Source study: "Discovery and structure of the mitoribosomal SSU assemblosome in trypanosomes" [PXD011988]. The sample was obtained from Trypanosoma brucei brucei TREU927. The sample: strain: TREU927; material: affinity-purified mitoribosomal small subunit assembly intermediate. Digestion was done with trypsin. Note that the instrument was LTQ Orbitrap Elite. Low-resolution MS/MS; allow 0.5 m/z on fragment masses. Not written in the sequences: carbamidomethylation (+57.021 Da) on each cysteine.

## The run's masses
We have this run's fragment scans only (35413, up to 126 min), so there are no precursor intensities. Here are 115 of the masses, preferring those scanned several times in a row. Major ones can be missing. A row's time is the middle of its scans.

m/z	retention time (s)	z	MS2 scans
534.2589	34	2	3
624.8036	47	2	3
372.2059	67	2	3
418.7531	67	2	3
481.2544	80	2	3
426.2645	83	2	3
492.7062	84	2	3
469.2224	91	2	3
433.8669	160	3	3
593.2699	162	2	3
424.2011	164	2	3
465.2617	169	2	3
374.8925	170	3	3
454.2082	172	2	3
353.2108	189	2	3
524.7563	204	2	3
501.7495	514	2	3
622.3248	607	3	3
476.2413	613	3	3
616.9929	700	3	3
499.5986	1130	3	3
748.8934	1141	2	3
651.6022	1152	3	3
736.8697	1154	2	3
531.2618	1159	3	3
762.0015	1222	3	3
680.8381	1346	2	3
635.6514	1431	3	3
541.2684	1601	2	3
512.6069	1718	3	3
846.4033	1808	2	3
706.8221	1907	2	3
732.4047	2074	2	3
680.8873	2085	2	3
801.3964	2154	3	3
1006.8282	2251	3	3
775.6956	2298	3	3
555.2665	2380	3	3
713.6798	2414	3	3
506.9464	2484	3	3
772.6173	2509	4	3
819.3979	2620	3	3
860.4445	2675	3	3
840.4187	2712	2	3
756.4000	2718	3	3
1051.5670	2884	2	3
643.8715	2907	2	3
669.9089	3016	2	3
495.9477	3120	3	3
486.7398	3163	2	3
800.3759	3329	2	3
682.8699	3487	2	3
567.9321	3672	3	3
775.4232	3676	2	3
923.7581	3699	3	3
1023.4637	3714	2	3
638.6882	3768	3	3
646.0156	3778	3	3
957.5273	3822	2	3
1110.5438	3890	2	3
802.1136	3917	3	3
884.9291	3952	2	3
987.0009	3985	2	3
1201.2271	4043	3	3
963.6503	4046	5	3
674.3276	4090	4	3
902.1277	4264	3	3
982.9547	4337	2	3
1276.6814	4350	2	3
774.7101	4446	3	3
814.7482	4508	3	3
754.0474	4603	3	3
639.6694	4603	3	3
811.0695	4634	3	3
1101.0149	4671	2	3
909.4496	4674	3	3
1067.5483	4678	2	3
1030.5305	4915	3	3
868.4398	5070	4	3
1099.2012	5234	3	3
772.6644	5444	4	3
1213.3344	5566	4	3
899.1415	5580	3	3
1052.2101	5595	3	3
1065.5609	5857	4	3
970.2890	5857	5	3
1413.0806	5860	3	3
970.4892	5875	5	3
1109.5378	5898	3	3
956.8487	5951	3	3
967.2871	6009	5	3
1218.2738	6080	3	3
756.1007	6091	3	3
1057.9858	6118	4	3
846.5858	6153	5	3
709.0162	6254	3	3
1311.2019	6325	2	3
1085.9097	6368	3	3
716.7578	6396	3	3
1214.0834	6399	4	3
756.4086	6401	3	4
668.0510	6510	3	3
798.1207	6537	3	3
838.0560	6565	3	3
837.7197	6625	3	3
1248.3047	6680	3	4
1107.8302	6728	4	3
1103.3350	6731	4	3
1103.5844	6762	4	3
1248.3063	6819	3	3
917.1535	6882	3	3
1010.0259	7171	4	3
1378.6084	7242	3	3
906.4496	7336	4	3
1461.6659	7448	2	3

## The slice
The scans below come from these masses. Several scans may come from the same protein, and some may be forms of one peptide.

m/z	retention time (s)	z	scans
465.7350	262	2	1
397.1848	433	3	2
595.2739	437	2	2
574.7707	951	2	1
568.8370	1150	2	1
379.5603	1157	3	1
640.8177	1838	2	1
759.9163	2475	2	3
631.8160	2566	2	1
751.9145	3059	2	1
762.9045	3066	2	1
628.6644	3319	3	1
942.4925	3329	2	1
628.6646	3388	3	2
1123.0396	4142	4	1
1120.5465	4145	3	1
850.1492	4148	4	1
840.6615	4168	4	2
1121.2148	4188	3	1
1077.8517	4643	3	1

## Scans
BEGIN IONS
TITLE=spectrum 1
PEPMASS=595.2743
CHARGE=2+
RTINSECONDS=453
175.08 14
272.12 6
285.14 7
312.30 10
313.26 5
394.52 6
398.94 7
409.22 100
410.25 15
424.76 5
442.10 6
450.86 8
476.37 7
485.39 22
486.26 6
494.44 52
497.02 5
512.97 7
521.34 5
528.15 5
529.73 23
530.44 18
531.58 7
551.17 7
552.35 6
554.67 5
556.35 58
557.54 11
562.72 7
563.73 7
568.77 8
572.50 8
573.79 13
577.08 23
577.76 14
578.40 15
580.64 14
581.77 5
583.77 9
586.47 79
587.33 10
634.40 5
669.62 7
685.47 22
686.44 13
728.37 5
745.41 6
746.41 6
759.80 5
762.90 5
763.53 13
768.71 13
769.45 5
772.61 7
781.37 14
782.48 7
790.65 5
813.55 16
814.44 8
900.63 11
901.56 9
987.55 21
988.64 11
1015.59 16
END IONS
Match: MASSQEFPHR
P(correct): 99%
From: AB hydrolase-1 domain-containing protein (Tb07.15M23.630, Q57Y49)
Annotated peaks: {"y1 or a2": 175.08, "b3-H2O": 272.12, "y2": 312.30, "y3": 409.22, "y3 M+1": 410.25, "y7 2+": 450.86, "y8 2+": 494.44, "y9 2+": 529.73, "y4": 556.35, "y4 M+1": 557.54, "p-H2O 2+": 586.47, "b6": 634.40, "y5": 685.47, "y5 M+1": 686.44, "b7-H2O": 763.53, "b7": 781.37, "b7 M+1": 782.48, "y6": 813.55, "y6 M+1": 814.44, "y7": 900.63, "y8": 987.55, "y8 M+1": 988.64, "b9": 1015.59}

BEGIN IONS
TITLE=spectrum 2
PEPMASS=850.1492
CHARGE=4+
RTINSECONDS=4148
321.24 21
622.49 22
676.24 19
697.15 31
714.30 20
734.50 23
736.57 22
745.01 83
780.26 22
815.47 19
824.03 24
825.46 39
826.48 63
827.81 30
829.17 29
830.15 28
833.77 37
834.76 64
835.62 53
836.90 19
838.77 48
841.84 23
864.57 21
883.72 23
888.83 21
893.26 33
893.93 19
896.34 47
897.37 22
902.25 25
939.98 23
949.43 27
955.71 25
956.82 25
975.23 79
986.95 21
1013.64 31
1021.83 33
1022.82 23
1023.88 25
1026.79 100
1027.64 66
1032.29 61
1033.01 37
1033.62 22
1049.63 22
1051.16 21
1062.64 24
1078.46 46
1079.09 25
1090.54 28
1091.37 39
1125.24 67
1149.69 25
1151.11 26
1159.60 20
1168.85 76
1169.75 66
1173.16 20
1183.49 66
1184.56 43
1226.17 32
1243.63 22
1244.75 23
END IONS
Match: KYESILSQLSWDYGAVYIPLHAQCTDSSK with a calcium ion in place of two protons (+37.947 Da); the site is not settled
P(correct): 90%
From: AB hydrolase-1 domain-containing protein (Tb07.15M23.630, Q57Y49)
Annotated peaks: {"y3": 321.24, "y11 2+": 622.49, "y6": 697.15, "b6": 734.50, "b12 2+": 745.01, "y7": 825.46, "b13 2+": 826.48, "b21 3+": 834.76, "y23 3+": 888.83, "y8": 896.34, "y8 M+1": 897.37, "b16 2+": 939.98, "b8": 949.43, "y17 2+": 955.71, "b17 2+": 1021.83, "b26 3+": 1026.79, "y18 2+": 1032.29, "y9": 1033.62, "b9": 1062.64, "b18 2+": 1078.46, "y28 3+": 1090.54, "y19 2+": 1125.24, "b10": 1149.69, "y20-H2O 2+": 1159.60, "y20 2+": 1168.85, "b20 2+": 1183.49, "y11": 1243.63}

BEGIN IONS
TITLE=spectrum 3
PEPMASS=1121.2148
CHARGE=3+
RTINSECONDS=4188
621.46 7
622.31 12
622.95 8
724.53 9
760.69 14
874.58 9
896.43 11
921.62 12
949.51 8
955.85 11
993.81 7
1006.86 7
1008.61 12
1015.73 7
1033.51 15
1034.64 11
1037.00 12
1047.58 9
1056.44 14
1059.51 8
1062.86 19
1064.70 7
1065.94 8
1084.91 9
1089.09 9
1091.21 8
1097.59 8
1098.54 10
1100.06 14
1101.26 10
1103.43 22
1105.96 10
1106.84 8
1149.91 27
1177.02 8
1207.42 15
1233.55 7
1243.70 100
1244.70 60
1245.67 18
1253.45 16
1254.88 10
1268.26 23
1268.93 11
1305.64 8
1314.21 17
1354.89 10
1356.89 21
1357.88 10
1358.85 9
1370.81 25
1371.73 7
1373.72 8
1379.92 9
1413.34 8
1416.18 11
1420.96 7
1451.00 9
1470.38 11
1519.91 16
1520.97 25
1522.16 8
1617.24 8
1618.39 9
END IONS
Match: KYESILSQLSWDYGAVYIPLHAQCTDSSK with an M+2 precursor
P(correct): 75%
Lower-ranked matches: KYESILSQ(deam)LSWDYGAVYIPLHAQCTDSSK with an M+1 precursor, 10%
A deamidated peptide is hard to tell from a heavier isotope of the unmodified one.
From: AB hydrolase-1 domain-containing protein (Tb07.15M23.630, Q57Y49)
Annotated peaks (first sequence): {"b5": 621.46, "y13 2+": 760.69, "y8": 896.43, "b8": 949.51, "y17 2+": 955.85, "b17-H2O 2+": 993.81, "y9-H2O": 1015.73, "y9": 1033.51, "y9 M+1": 1034.64, "b18 2+": 1059.51, "b9": 1062.86, "y20 2+ or b10": 1149.91, "y11": 1243.70, "y11 M+1": 1244.70, "b22 2+": 1268.26, "y12": 1356.89, "y12 M+1": 1357.88, "b12": 1451.00, "y26 2+": 1470.38, "y13": 1519.91}

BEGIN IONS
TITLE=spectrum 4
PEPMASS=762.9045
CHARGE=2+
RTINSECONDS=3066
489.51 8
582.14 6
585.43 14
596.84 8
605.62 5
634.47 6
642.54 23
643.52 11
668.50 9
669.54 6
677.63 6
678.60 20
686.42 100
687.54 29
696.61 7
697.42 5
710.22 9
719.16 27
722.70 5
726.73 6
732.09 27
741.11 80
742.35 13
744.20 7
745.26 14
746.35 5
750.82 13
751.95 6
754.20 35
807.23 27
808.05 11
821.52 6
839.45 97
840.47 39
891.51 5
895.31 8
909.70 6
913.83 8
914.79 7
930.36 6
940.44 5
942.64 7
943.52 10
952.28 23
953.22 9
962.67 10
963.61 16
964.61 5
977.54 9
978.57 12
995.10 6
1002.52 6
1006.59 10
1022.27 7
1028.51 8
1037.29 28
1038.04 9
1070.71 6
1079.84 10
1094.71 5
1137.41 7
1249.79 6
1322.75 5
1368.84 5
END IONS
Match: none found

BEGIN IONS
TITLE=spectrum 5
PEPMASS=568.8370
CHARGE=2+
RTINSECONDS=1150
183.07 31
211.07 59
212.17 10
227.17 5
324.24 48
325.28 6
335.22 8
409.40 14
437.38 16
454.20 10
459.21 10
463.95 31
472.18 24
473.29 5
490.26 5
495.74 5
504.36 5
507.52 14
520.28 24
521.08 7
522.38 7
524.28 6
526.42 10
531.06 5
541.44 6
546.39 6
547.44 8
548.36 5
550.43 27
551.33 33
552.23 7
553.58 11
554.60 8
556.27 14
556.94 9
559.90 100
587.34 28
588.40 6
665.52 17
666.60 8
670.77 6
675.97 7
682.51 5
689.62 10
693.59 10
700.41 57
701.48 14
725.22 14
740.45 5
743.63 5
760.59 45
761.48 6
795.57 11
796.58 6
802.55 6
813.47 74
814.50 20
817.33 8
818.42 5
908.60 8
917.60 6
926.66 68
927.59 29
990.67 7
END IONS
Match: PLIILDHSTK
P(correct): 99%
From: AB hydrolase-1 domain-containing protein (Tb07.15M23.630, Q57Y49)
Annotated peaks: {"a2": 183.07, "b2": 211.07, "b3": 324.24, "y3": 335.22, "a4": 409.40, "b4": 437.38, "y4-H2O": 454.20, "y8 2+": 463.95, "y4": 472.18, "y4 M+1": 473.29, "y9 2+": 520.28, "b5": 550.43, "p-H2O 2+": 559.90, "y5": 587.34, "y5 M+1": 588.40, "b6": 665.52, "b6 M+1": 666.60, "y6": 700.41, "y6 M+1": 701.48, "y7-H2O": 795.57, "y7-H2O M+1": 796.58, "b7": 802.55, "y7": 813.47, "y7 M+1": 814.50, "y8-H2O": 908.60, "y8": 926.66, "y8 M+1": 927.59, "b9": 990.67}

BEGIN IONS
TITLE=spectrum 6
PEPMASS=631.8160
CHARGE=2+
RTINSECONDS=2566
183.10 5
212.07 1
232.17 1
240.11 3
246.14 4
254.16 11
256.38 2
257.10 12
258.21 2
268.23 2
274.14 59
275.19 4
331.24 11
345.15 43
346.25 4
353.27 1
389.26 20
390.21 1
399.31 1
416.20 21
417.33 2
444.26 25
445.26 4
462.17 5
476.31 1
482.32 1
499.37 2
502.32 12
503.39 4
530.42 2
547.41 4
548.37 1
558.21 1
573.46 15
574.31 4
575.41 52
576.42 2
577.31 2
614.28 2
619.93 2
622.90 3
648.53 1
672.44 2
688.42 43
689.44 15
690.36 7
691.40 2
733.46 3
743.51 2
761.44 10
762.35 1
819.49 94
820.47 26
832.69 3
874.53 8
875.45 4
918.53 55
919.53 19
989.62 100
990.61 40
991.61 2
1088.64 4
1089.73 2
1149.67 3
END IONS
Match: ICAVMDALDVR
P(correct): 99%
From: AB hydrolase-1 domain-containing protein (Tb07.15M23.630, Q57Y49)
Annotated peaks: {"a2": 246.14, "y2-NH3 or b2-NH3": 257.10, "b2": 274.14, "b3": 345.15, "y3": 389.26, "y3 M+1": 390.21, "a4": 416.20, "b4": 444.26, "b4 M+1": 445.26, "y4": 502.32, "y4 M+1": 503.39, "a5": 547.41, "y5": 573.46, "y5 M+1": 574.31, "b5 or y10 2+": 575.41, "p-H2O 2+": 622.90, "b6-H2O": 672.44, "y6": 688.42, "y6 M+1": 689.44, "b6": 690.36, "b6 M+1": 691.40, "a7": 733.46, "b7-H2O": 743.51, "b7": 761.44, "b7 M+1": 762.35, "y7": 819.49, "y7 M+1": 820.47, "b8": 874.53, "b8 M+1": 875.45, "y8": 918.53, "y8 M+1": 919.53, "y9": 989.62, "y9 M+1": 990.61, "b10": 1088.64, "b10 M+1": 1089.73, "y10": 1149.67}

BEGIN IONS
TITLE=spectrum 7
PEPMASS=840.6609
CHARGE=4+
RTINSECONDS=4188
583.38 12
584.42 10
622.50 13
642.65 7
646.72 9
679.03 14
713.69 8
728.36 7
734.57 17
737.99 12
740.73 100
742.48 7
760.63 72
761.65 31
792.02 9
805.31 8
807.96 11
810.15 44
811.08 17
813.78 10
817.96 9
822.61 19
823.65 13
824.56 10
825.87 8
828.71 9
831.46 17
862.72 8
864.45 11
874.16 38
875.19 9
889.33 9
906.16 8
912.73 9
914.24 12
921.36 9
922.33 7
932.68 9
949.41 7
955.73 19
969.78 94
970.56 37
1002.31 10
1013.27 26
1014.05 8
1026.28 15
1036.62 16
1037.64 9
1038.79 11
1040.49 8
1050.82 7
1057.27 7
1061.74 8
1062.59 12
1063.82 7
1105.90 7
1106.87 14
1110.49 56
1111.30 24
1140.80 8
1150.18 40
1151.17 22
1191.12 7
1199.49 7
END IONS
Relative to scan 2, the neutral mass is about 37.95 Da lighter. The peaks in common include scan 2's b6, b8, b9, y11 2+ and y17 2+. Moved by the same mass, divided by the ion's charge: that scan's y18 2+ to 1013.27, y19 2+ to 1105.90.
Match: KYESILSQLSWDYGAVYIPLHAQCTDSSK
P(correct): 90%
From: AB hydrolase-1 domain-containing protein (Tb07.15M23.630, Q57Y49)
Annotated peaks: {"y11 2+": 622.50, "b6": 734.57, "y13 2+": 760.63, "y14 2+": 810.15, "y16 2+": 874.16, "b16 2+ or a8": 921.36, "b8": 949.41, "y17 2+": 955.73, "y18 2+": 1013.27, "b9": 1062.59, "y19 2+": 1105.90}

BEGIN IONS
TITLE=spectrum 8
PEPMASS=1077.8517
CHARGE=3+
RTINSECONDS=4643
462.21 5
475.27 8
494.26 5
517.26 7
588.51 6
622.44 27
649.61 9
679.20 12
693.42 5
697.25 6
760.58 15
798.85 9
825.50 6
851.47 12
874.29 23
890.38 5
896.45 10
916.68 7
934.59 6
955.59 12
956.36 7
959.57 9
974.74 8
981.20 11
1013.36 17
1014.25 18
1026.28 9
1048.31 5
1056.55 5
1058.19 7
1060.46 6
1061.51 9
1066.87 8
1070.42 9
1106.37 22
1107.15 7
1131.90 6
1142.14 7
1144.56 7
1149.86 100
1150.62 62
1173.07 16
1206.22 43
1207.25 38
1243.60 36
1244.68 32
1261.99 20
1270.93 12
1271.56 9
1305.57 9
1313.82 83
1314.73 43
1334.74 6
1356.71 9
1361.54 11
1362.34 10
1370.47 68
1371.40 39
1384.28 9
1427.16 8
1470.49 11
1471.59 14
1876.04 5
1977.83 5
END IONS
Relative to scan 7, the neutral mass is about 128.08 Da lighter. The peaks in common include scan 7's y11 2+, y13 2+, y16 2+, y17 2+, y18 2+ and y19 2+. Shifted by that mass: scan 7's b9 to 934.59 (b8 here).
Match: YESILSQLSWDYGAVYIPLHAQCTDSSK
P(correct): 99%
From: AB hydrolase-1 domain-containing protein (Tb07.15M23.630, Q57Y49)
Annotated peaks: {"b4-H2O": 475.27, "y9 2+": 517.26, "y11 2+": 622.44, "y6-H2O or y12 2+": 679.20, "b6": 693.42, "y6": 697.25, "y13 2+": 760.58, "y7": 825.50, "y16 2+": 874.29, "y8": 896.45, "b8-H2O": 916.68, "b8": 934.59, "y17 2+": 955.59, "y18 2+": 1013.36, "y19 2+": 1106.37, "y20 2+": 1149.86, "y21 2+": 1206.22, "y11": 1243.60, "y11 M+1": 1244.68, "b11-NH3": 1305.57, "y23 2+": 1313.82, "y12": 1356.71, "y24-H2O 2+ or y24-NH3 2+": 1361.54, "y24 2+": 1370.47, "y25 2+": 1427.16, "y26 2+": 1470.49, "b16": 1876.04}

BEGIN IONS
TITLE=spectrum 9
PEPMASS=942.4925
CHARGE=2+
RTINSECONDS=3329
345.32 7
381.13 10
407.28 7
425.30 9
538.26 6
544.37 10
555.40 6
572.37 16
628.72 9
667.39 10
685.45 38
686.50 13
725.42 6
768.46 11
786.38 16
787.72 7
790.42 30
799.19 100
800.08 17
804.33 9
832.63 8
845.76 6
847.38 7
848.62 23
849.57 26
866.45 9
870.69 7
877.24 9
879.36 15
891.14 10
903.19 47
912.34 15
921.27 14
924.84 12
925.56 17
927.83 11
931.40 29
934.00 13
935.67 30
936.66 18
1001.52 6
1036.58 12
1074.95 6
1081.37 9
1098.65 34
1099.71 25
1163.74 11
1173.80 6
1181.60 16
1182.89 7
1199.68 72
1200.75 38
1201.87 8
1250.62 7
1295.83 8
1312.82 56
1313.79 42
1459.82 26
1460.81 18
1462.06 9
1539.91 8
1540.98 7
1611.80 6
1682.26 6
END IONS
Match: WTHFLTYSYGALVAVR
P(correct): 99%
From: AB hydrolase-1 domain-containing protein (Tb07.15M23.630, Q57Y49)
Annotated peaks: {"y3": 345.32, "b3-H2O": 407.28, "b3": 425.30, "a4": 544.37, "b4-NH3": 555.40, "b4": 572.37, "b5-H2O": 667.39, "b5 or y7": 685.45, "b6-H2O": 768.46, "b6": 786.38, "y14 2+": 799.19, "y8": 848.62, "y15 2+": 849.57, "b7-H2O": 931.40, "y9": 935.67, "y9 M+1": 936.66, "b8": 1036.58, "y10": 1098.65, "y10 M+1": 1099.71, "b9-H2O": 1181.60, "y11": 1199.68, "y11 M+1": 1200.75, "y12-NH3": 1295.83, "y12": 1312.82, "y12 M+1": 1313.79, "y13": 1459.82, "y13 M+1": 1460.81, "b13": 1539.91, "b13 M+1": 1540.98}

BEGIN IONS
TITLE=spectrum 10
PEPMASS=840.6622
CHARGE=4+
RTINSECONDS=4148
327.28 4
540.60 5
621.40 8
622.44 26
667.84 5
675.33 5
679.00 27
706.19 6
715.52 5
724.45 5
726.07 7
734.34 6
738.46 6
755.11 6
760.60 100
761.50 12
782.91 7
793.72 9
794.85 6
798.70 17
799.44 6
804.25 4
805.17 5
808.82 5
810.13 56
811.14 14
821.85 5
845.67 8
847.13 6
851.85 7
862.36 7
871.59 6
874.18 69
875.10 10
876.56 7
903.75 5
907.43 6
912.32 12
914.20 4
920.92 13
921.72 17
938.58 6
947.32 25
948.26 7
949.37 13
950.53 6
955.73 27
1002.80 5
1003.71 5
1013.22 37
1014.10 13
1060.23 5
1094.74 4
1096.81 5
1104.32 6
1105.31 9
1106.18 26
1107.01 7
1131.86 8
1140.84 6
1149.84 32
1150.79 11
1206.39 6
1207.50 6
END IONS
Same precursor as scan 7. Recurring here: scan 7's b8, y11 2+, y13 2+, y14 2+, y16 2+, y17 2+, y18 2+ and y19 2+.
Match: KYESILSQLSWDYGAVYIPLHAQCTDSSK
P(correct): 99%
From: AB hydrolase-1 domain-containing protein (Tb07.15M23.630, Q57Y49)
Annotated peaks: {"b5": 621.40, "y11 2+": 622.44, "y12 2+": 679.00, "b6": 734.34, "y13 2+": 760.60, "y14 2+": 810.13, "y15 2+": 845.67, "b15 2+": 871.59, "y16 2+": 874.18, "b16 2+": 920.92, "b8": 949.37, "b8 M+1": 950.53, "y17 2+": 955.73, "b17 2+": 1002.80, "y18 2+": 1013.22, "y19 2+": 1106.18, "y20 2+ or b10": 1149.84, "y21 2+": 1206.39}

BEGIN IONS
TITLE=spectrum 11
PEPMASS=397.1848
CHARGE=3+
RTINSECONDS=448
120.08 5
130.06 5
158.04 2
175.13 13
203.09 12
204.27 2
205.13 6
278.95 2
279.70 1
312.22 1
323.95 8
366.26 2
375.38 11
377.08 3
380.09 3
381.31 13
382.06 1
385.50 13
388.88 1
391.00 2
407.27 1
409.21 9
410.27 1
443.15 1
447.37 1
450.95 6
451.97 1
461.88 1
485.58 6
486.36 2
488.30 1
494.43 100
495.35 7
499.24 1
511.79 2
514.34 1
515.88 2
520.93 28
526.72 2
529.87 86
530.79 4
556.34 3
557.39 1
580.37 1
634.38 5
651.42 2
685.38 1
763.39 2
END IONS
Same neutral mass as scan 1, at another charge and at about the same time. The peaks in common include scan 1's b6, y3, y4, y5, y7 2+, y8 2+ and y9 2+.
Match: MASSQEFPHR
P(correct): 99%
From: AB hydrolase-1 domain-containing protein (Tb07.15M23.630, Q57Y49)
Annotated peaks: {"immonium F": 120.08, "y1-NH3": 158.04, "y1": 175.13, "b2": 203.09, "y3 2+": 205.13, "b4": 377.08, "y3": 409.21, "y3 M+1": 410.27, "y7 2+": 450.95, "y8 2+": 494.43, "y9-H2O 2+": 520.93, "y9 2+": 529.87, "y4": 556.34, "y4 M+1": 557.39, "b6": 634.38, "y5": 685.38}

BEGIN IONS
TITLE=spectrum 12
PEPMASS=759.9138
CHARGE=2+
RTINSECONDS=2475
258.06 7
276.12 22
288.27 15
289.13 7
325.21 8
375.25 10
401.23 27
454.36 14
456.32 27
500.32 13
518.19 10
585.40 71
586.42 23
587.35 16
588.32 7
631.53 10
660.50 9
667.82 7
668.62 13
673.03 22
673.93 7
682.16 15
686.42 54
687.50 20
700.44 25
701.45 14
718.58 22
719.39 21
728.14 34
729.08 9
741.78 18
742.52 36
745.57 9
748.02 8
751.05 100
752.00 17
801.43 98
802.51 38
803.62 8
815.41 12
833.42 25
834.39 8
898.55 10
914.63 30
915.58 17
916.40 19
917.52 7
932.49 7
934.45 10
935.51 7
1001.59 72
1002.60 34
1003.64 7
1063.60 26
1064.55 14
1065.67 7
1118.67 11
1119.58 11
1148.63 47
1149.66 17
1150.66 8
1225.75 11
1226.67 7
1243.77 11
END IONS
Match: VGTLM(ox)SLDTPLVTR
P(correct): 99%
From: AB hydrolase-1 domain-containing protein (Tb07.15M23.630, Q57Y49)
Annotated peaks: {"y2": 276.12, "y3": 375.25, "y7 2+": 401.23, "b5-H2O": 500.32, "b5": 518.19, "y5": 585.40, "y5 M+1": 586.42, "y11 2+": 631.53, "y12 2+": 682.16, "y6": 686.42, "y6 M+1": 687.50, "b7-H2O": 700.44, "b7-H2O M+1": 701.45, "p-H2O 2+": 751.05, "y7": 801.43, "y7 M+1": 802.51, "b8-H2O": 815.41, "b8": 833.42, "b8 M+1": 834.39, "y8": 914.63, "y8 M+1": 915.58, "b9-H2O": 916.40, "b9-H2O M+1": 917.52, "b9": 934.45, "b9 M+1": 935.51, "y9": 1001.59, "y9 M+1": 1002.60, "y10": 1148.63, "y10 M+1": 1149.66, "b12-H2O": 1225.75, "b12": 1243.77}

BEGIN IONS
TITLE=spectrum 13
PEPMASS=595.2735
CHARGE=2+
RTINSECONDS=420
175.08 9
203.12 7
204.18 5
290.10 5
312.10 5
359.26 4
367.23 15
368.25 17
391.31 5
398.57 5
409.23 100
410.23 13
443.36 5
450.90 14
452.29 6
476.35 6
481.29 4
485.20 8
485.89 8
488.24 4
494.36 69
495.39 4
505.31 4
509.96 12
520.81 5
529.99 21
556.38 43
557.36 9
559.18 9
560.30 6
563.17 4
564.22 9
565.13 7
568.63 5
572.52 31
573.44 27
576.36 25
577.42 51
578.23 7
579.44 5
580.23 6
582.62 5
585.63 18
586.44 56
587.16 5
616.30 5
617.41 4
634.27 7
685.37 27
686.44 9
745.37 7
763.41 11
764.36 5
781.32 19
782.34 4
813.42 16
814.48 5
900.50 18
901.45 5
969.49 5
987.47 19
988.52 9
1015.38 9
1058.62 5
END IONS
The same neutral mass as scan 11, in a different charge state and at about the same time. The peaks in common include that scan's b2, b6, y3, y4, y5, y7 2+, y8 2+ and y9 2+.
Match: MASSQEFPHR
P(correct): 99%
From: AB hydrolase-1 domain-containing protein (Tb07.15M23.630, Q57Y49)
Annotated peaks: {"y1 or a2": 175.08, "b2": 203.12, "b3": 290.10, "y2": 312.10, "b4-H2O": 359.26, "y3-H2O": 391.31, "y3": 409.23, "y3 M+1": 410.23, "y7 2+": 450.90, "y8-H2O 2+": 485.20, "b5-NH3": 488.24, "y8 2+": 494.36, "b5": 505.31, "y9 2+": 529.99, "y4": 556.38, "y4 M+1": 557.36, "p-H2O 2+": 586.44, "b6-H2O": 616.30, "b6": 634.27, "y5": 685.37, "y5 M+1": 686.44, "b7-H2O": 763.41, "b7": 781.32, "b7 M+1": 782.34, "y6": 813.42, "y6 M+1": 814.48, "y7": 900.50, "y7 M+1": 901.45, "y8-H2O": 969.49, "y8": 987.47, "y8 M+1": 988.52, "b9": 1015.38, "y9": 1058.62}

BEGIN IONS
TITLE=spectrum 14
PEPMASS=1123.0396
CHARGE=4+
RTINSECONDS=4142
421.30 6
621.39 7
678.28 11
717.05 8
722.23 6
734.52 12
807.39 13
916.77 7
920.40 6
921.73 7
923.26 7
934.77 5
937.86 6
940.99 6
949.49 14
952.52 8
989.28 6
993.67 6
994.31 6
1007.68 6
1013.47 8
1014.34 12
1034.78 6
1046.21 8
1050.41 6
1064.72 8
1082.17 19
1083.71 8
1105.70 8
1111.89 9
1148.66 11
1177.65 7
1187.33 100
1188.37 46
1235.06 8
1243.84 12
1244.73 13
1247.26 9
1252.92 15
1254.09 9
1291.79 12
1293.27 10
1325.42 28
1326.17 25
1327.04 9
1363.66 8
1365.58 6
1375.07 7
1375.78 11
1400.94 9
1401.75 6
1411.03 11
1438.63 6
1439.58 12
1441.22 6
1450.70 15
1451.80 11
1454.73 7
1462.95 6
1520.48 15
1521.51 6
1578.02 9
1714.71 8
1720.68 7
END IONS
Against scan 10, this peptide measures about 1129.51 Da heavier. Shared peaks include that scan's b5, b6 and b8. Shifted by that mass, divided by the ion's charge: that scan's y11 2+ to 1187.33 (y20 2+ here), y12 2+ to 1243.84 (y21 2+ here), y13 2+ to 1325.42 (y22 2+ here), y16 2+ to 1438.63 (y25 2+ here), y18 2+ to 1578.02 (y27 2+ here).
Match: KYESILSQLSWDYGAVYIPLHAQCTDSSKDLLEQSCQR
P(correct): 99%
From: AB hydrolase-1 domain-containing protein (Tb07.15M23.630, Q57Y49)
Annotated peaks: {"b3": 421.30, "b5": 621.39, "y5": 678.28, "b6": 734.52, "y6": 807.39, "y7": 920.40, "b8": 949.49, "y17 2+": 1013.47, "y18 2+": 1082.17, "y9": 1148.66, "y20 2+": 1187.33, "y21 2+": 1243.84, "y32 3+": 1252.92, "y22 2+": 1325.42, "y11": 1363.66, "y25 2+": 1438.63, "y12 or b12": 1450.70, "b25 2+": 1462.95, "y26 2+ or b26 2+": 1520.48, "y27 2+": 1578.02, "y29 2+": 1714.71}

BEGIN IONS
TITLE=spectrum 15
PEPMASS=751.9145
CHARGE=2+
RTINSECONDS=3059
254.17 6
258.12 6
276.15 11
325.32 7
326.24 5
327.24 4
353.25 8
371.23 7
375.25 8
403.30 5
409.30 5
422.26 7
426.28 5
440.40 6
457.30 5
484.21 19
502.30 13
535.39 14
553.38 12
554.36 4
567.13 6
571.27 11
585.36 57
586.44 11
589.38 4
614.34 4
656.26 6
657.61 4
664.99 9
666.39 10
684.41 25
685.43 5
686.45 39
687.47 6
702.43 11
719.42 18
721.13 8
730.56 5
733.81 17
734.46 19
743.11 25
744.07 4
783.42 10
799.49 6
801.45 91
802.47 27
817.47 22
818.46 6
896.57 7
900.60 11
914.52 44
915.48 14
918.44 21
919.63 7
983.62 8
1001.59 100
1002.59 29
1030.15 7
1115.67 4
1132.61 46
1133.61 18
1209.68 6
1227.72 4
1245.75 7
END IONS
Compared with scan 12, the neutral mass is about 16.00 Da lighter. The peaks in common include scan 12's y2, y3, y5, y6, y7, y8 and y9. Shifted by that mass: that scan's b5 to 502.30, b8 to 817.47, b9 to 918.44, y10 to 1132.61.
Match: VGTLMSLDTPLVTR
P(correct): 99%
From: AB hydrolase-1 domain-containing protein (Tb07.15M23.630, Q57Y49)
Annotated peaks: {"y2": 276.15, "b4-H2O": 353.25, "b4": 371.23, "y3": 375.25, "b5-H2O": 484.21, "b5": 502.30, "b6-H2O": 571.27, "y5": 585.36, "y5 M+1": 586.44, "b6": 589.38, "y12-H2O 2+": 664.99, "b7-H2O": 684.41, "b7-H2O M+1": 685.43, "y6": 686.45, "y6 M+1": 687.47, "b7": 702.43, "p-H2O 2+": 743.11, "y7-H2O": 783.42, "b8-H2O": 799.49, "y7": 801.45, "y7 M+1": 802.47, "b8": 817.47, "b8 M+1": 818.46, "y8-H2O": 896.57, "y8": 914.52, "y8 M+1": 915.48, "b9": 918.44, "b9 M+1": 919.63, "y9-H2O": 983.62, "y9": 1001.59, "y9 M+1": 1002.59, "y10-NH3": 1115.67, "y10": 1132.61, "y10 M+1": 1133.61, "b12-H2O": 1209.68, "y11": 1245.75}

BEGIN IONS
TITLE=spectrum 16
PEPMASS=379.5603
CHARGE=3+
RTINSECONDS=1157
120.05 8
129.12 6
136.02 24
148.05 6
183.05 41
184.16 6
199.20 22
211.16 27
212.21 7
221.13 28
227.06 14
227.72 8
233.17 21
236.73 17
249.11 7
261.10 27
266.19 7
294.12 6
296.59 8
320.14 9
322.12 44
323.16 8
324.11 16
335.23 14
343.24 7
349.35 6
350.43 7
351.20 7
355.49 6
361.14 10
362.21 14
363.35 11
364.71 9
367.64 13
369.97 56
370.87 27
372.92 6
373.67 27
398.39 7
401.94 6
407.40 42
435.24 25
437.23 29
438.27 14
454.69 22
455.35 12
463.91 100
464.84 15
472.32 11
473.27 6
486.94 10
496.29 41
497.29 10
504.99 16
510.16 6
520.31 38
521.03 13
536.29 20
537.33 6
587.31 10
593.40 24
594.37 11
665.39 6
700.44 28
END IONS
The same neutral mass as scan 5, at another charge and at about the same time. Shared peaks include scan 5's b4, b6, y3, y4, y5, y6, y8 2+ and y9 2+.
Match: PLIILDHSTK
P(correct): 99%
From: AB hydrolase-1 domain-containing protein (Tb07.15M23.630, Q57Y49)
Annotated peaks: {"y1-H2O": 129.12, "a2": 183.05, "b2": 211.16, "y4 2+": 236.73, "y5 2+": 294.12, "b3": 324.11, "y3": 335.23, "p-H2O 3+": 373.67, "b7 2+": 401.94, "y7 2+": 407.40, "b4": 437.23, "y8 2+": 463.91, "y4": 472.32, "b9-H2O 2+": 486.94, "y9 2+": 520.31, "y5": 587.31, "b6": 665.39, "y6": 700.44}

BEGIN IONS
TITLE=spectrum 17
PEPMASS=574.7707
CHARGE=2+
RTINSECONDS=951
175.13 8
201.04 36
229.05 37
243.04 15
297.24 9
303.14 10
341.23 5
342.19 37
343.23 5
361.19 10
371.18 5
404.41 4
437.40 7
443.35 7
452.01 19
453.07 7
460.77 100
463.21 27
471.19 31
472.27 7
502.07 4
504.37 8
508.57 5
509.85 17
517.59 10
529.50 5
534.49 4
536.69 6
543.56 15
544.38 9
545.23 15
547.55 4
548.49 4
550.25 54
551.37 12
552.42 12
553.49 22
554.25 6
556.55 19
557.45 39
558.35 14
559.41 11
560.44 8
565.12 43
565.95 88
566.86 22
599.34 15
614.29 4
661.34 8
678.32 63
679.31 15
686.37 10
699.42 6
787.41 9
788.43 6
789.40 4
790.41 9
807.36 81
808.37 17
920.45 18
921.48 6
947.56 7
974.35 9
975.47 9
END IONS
Relative to scan 14, the neutral mass is about 3340.60 Da lighter. Shared peaks include that scan's y5, y6 and y7.
Match: DLLEQSCQR
P(correct): 99%
From: AB hydrolase-1 domain-containing protein (Tb07.15M23.630, Q57Y49)
Annotated peaks: {"y1": 175.13, "a2": 201.04, "b2": 229.05, "y2": 303.14, "b3": 342.19, "y6 2+": 404.41, "a4": 443.35, "y7 2+": 460.77, "y3": 463.21, "b4": 471.19, "b4 M+1": 472.27, "y4": 550.25, "y4 M+1": 551.37, "p-H2O 2+": 565.95, "b5": 599.34, "y5-NH3": 661.34, "y5": 678.32, "y5 M+1": 679.31, "b6": 686.37, "y6": 807.36, "y6 M+1": 808.37, "y7": 920.45, "y7 M+1": 921.48, "b8": 974.35}

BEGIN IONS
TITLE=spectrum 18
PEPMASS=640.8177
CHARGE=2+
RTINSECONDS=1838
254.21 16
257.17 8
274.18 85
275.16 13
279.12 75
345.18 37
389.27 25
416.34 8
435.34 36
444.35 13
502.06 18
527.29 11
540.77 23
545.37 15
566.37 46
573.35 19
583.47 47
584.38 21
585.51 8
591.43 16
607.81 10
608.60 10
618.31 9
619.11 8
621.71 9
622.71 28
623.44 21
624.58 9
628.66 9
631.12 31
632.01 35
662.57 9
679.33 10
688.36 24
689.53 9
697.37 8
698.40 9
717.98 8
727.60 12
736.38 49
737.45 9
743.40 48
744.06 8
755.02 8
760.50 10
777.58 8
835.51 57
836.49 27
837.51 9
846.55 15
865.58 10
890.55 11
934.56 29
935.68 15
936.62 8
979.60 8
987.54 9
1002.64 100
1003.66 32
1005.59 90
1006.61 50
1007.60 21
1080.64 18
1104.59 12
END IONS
Match: ICAVM(ox)DALDVR with an M+2 precursor
P(correct): 99%
From: AB hydrolase-1 domain-containing protein (Tb07.15M23.630, Q57Y49)
Annotated peaks: {"y2-NH3 or b2-NH3": 257.17, "b2 or y2": 274.18, "b3": 345.18, "y3": 389.27, "a4": 416.34, "b4": 444.35, "y5 or b5-H2O": 573.35, "y10 2+": 583.47, "b5": 591.43, "p-H2O 2+": 631.12, "y6 or b6-H2O": 688.36, "y7": 835.51, "y7 M+1": 836.49, "b8": 890.55, "y8": 934.56, "y8 M+1": 935.68, "y9-H2O or b9-H2O": 987.54, "y9": 1005.59, "y9 M+1": 1006.61, "b10": 1104.59}

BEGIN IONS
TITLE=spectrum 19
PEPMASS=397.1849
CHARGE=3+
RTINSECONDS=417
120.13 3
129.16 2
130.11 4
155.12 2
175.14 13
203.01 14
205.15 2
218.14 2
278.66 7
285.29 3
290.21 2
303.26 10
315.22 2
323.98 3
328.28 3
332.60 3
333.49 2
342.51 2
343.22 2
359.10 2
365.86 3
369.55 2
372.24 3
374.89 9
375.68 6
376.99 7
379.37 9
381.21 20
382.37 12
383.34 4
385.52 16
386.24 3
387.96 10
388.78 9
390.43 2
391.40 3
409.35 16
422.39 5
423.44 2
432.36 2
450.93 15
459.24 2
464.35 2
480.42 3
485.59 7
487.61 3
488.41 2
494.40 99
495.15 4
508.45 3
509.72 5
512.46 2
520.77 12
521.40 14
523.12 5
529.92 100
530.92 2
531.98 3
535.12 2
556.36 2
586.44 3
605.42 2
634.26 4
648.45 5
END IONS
Same precursor as scan 11. The peaks in common include scan 11's b2, b6, y1, y3, y4, y7 2+, y8 2+ and y9 2+.
Match: MASSQEFPHR
P(correct): 99%
From: AB hydrolase-1 domain-containing protein (Tb07.15M23.630, Q57Y49)
Annotated peaks: {"immonium F": 120.13, "y1": 175.14, "b2": 203.01, "b3": 290.21, "y3": 409.35, "y7 2+": 450.93, "y8 2+": 494.40, "y9-H2O 2+": 520.77, "y9 2+": 529.92, "y4": 556.36, "b6": 634.26}

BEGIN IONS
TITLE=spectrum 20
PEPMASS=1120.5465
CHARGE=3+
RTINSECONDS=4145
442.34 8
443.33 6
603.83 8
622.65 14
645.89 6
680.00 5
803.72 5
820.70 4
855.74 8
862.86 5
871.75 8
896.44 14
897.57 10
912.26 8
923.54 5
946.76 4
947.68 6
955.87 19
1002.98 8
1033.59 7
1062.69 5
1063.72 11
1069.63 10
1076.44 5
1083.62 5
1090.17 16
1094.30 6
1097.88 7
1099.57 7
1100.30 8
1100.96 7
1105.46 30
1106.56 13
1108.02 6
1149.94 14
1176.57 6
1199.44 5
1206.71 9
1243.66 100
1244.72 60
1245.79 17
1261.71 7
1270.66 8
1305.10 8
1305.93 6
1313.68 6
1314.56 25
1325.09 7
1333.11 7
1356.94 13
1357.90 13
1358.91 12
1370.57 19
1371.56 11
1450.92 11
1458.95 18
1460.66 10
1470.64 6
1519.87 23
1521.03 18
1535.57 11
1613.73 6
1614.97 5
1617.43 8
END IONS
Same neutral mass as scan 10, in a different charge state and at about the same time. The peaks in common include that scan's b15 2+, b17 2+, y11 2+ and y17 2+.
Match: KYESILSQLSWDYGAVYIPLHAQCTDSSK
P(correct): 99%
From: AB hydrolase-1 domain-containing protein (Tb07.15M23.630, Q57Y49)
Annotated peaks: {"y11 2+": 622.65, "b7-H2O": 803.72, "b15 2+": 871.75, "y8": 896.44, "y8 M+1": 897.57, "b16-H2O 2+": 912.26, "y17-H2O 2+": 946.76, "y17 2+": 955.87, "b17 2+": 1002.98, "y9": 1033.59, "b9": 1062.69, "b19 2+": 1108.02, "y20 2+ or b10": 1149.94, "y11": 1243.66, "y11 M+1": 1244.72, "y23 2+": 1313.68, "y12": 1356.94, "y12 M+1": 1357.90, "y24 2+": 1370.57, "b12": 1450.92, "y26 2+": 1470.64, "y13": 1519.87, "y13 M+1": 1521.03}

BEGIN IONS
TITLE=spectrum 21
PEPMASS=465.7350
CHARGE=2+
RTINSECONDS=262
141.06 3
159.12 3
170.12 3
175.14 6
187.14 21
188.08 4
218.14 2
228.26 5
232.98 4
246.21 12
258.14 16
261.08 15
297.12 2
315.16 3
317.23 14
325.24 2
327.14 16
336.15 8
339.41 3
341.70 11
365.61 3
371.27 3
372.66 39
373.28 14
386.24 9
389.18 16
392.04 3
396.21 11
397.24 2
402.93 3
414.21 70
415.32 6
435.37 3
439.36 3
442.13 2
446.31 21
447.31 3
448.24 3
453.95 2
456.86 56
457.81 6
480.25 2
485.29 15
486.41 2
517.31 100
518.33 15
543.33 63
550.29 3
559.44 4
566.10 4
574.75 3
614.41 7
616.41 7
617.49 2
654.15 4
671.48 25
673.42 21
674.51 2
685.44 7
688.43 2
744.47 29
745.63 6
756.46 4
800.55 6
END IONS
Match: GEAGVAEAAR
P(correct): 99%
From: AB hydrolase-1 domain-containing protein (Tb07.15M23.630, Q57Y49)
Annotated peaks: {"a2": 159.12, "y1": 175.14, "b2": 187.14, "y2-H2O": 228.26, "y2": 246.21, "b3": 258.14, "b4-H2O": 297.12, "b4": 315.16, "y3": 317.23, "y8 2+": 372.66, "a5": 386.24, "b5-H2O": 396.21, "b5-H2O M+1": 397.24, "b5": 414.21, "b5 M+1": 415.32, "y4": 446.31, "y4 M+1": 447.31, "p-H2O 2+": 456.86, "b6": 485.29, "b6 M+1": 486.41, "y5": 517.31, "y5 M+1": 518.33, "b7": 614.41, "y6": 616.41, "y6 M+1": 617.49, "y7": 673.42, "y7 M+1": 674.51, "b8": 685.44, "y8": 744.47, "y8 M+1": 745.63, "b9": 756.46}

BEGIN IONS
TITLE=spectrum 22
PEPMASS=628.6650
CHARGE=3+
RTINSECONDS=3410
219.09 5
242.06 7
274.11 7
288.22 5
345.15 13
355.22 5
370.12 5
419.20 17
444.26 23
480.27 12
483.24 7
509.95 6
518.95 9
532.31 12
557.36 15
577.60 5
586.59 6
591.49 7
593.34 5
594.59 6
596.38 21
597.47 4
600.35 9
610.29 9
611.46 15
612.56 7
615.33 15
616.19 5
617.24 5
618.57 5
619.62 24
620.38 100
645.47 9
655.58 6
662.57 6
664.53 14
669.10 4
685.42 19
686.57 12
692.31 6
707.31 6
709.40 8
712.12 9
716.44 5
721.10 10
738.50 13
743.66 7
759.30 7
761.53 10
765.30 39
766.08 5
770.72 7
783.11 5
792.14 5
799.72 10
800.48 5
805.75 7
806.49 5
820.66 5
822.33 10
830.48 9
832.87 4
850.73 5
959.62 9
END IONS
Match: WTHFLTYSYGALVAVR
P(correct): 99%
From: AB hydrolase-1 domain-containing protein (Tb07.15M23.630, Q57Y49)
Annotated peaks: {"y2": 274.11, "b2": 288.22, "y3": 345.15, "y4": 444.26, "b8 2+": 518.95, "y5": 557.36, "y11 2+ or b9 2+": 600.35, "y6-H2O": 610.29, "y6-NH3": 611.46, "y6-NH3 M+1": 612.56, "b11 2+": 664.53, "y7": 685.42, "b12 2+": 721.10, "b13-H2O 2+": 761.53}

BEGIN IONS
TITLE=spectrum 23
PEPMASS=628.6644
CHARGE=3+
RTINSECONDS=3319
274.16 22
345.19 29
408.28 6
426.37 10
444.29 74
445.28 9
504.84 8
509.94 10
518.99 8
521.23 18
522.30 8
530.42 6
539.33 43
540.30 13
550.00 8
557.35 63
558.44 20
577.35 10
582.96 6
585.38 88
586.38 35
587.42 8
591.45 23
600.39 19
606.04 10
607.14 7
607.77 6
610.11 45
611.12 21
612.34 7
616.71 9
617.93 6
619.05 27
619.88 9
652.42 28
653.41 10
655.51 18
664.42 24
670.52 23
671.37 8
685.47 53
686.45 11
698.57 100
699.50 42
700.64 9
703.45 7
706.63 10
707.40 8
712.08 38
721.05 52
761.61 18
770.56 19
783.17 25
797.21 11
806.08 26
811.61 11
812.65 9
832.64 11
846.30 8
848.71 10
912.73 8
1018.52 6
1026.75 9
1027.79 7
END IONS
Same precursor as scan 22, but 2 min earlier. Recurring here: scan 22's b8 2+, b11 2+, b12 2+, y2, y3, y4, y5 and y7.
Match: WTHFLTYSYGALVAVR
P(correct): 99%
From: AB hydrolase-1 domain-containing protein (Tb07.15M23.630, Q57Y49)
Annotated peaks: {"y2": 274.16, "y3": 345.19, "y4": 444.29, "y4 M+1": 445.28, "b8-H2O 2+": 509.94, "b8 2+": 518.99, "y5-H2O": 539.33, "y10 2+": 550.00, "y5": 557.35, "y5 M+1": 558.44, "b9-H2O 2+ or y11-H2O 2+": 591.45, "b9 2+ or y11 2+": 600.39, "b11-H2O 2+": 655.51, "b11 2+": 664.42, "y7": 685.47, "y7 M+1": 686.45, "b12-H2O 2+": 712.08, "b12 2+": 721.05, "b13-H2O 2+": 761.61, "b13 2+": 770.56, "b14 2+": 806.08, "b8-H2O": 1018.52}

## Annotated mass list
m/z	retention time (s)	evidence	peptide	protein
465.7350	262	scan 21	GEAGVAEAAR	Tb07.15M23.630
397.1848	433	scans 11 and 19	MASSQEFPHR	Tb07.15M23.630
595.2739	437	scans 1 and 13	MASSQEFPHR	Tb07.15M23.630
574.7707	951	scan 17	DLLEQSCQR	Tb07.15M23.630
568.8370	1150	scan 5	PLIILDHSTK	Tb07.15M23.630
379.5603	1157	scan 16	PLIILDHSTK	Tb07.15M23.630
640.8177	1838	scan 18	ICAVM(ox)DALDVR with an M+2 precursor	Tb07.15M23.630
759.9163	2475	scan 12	VGTLM(ox)SLDTPLVTR	Tb07.15M23.630
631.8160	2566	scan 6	ICAVMDALDVR	Tb07.15M23.630
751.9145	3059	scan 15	VGTLMSLDTPLVTR	Tb07.15M23.630
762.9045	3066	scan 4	unlabelled	-
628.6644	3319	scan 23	WTHFLTYSYGALVAVR	Tb07.15M23.630
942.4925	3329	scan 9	WTHFLTYSYGALVAVR	Tb07.15M23.630
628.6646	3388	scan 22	WTHFLTYSYGALVAVR	Tb07.15M23.630
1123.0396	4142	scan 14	KYESILSQLSWDYGAVYIPLHAQCTDSSKDLLEQSCQR	Tb07.15M23.630
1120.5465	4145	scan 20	KYESILSQLSWDYGAVYIPLHAQCTDSSK	Tb07.15M23.630
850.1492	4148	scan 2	KYESILSQLSWDYGAVYIPLHAQCTDSSK with a calcium ion in place of two protons (+37.947 Da) (unlocalised)	Tb07.15M23.630
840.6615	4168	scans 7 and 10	KYESILSQLSWDYGAVYIPLHAQCTDSSK	Tb07.15M23.630
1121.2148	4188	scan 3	KYESILSQLSWDYGAVYIPLHAQCTDSSK with an M+2 precursor (uncertain)	Tb07.15M23.630
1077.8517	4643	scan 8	YESILSQLSWDYGAVYIPLHAQCTDSSK	Tb07.15M23.630

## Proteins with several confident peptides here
- Scans 1, 2, 3, 5, 6, 7, 8, 9, 10, 11, 12, 13, 14, 15, 16, 17, 18, 19, 20, 21, 22 and 23: 10 peptides of AB hydrolase-1 domain-containing protein (Tb07.15M23.630, Q57Y49). These scans cover residues 75-183 of its 378 residues.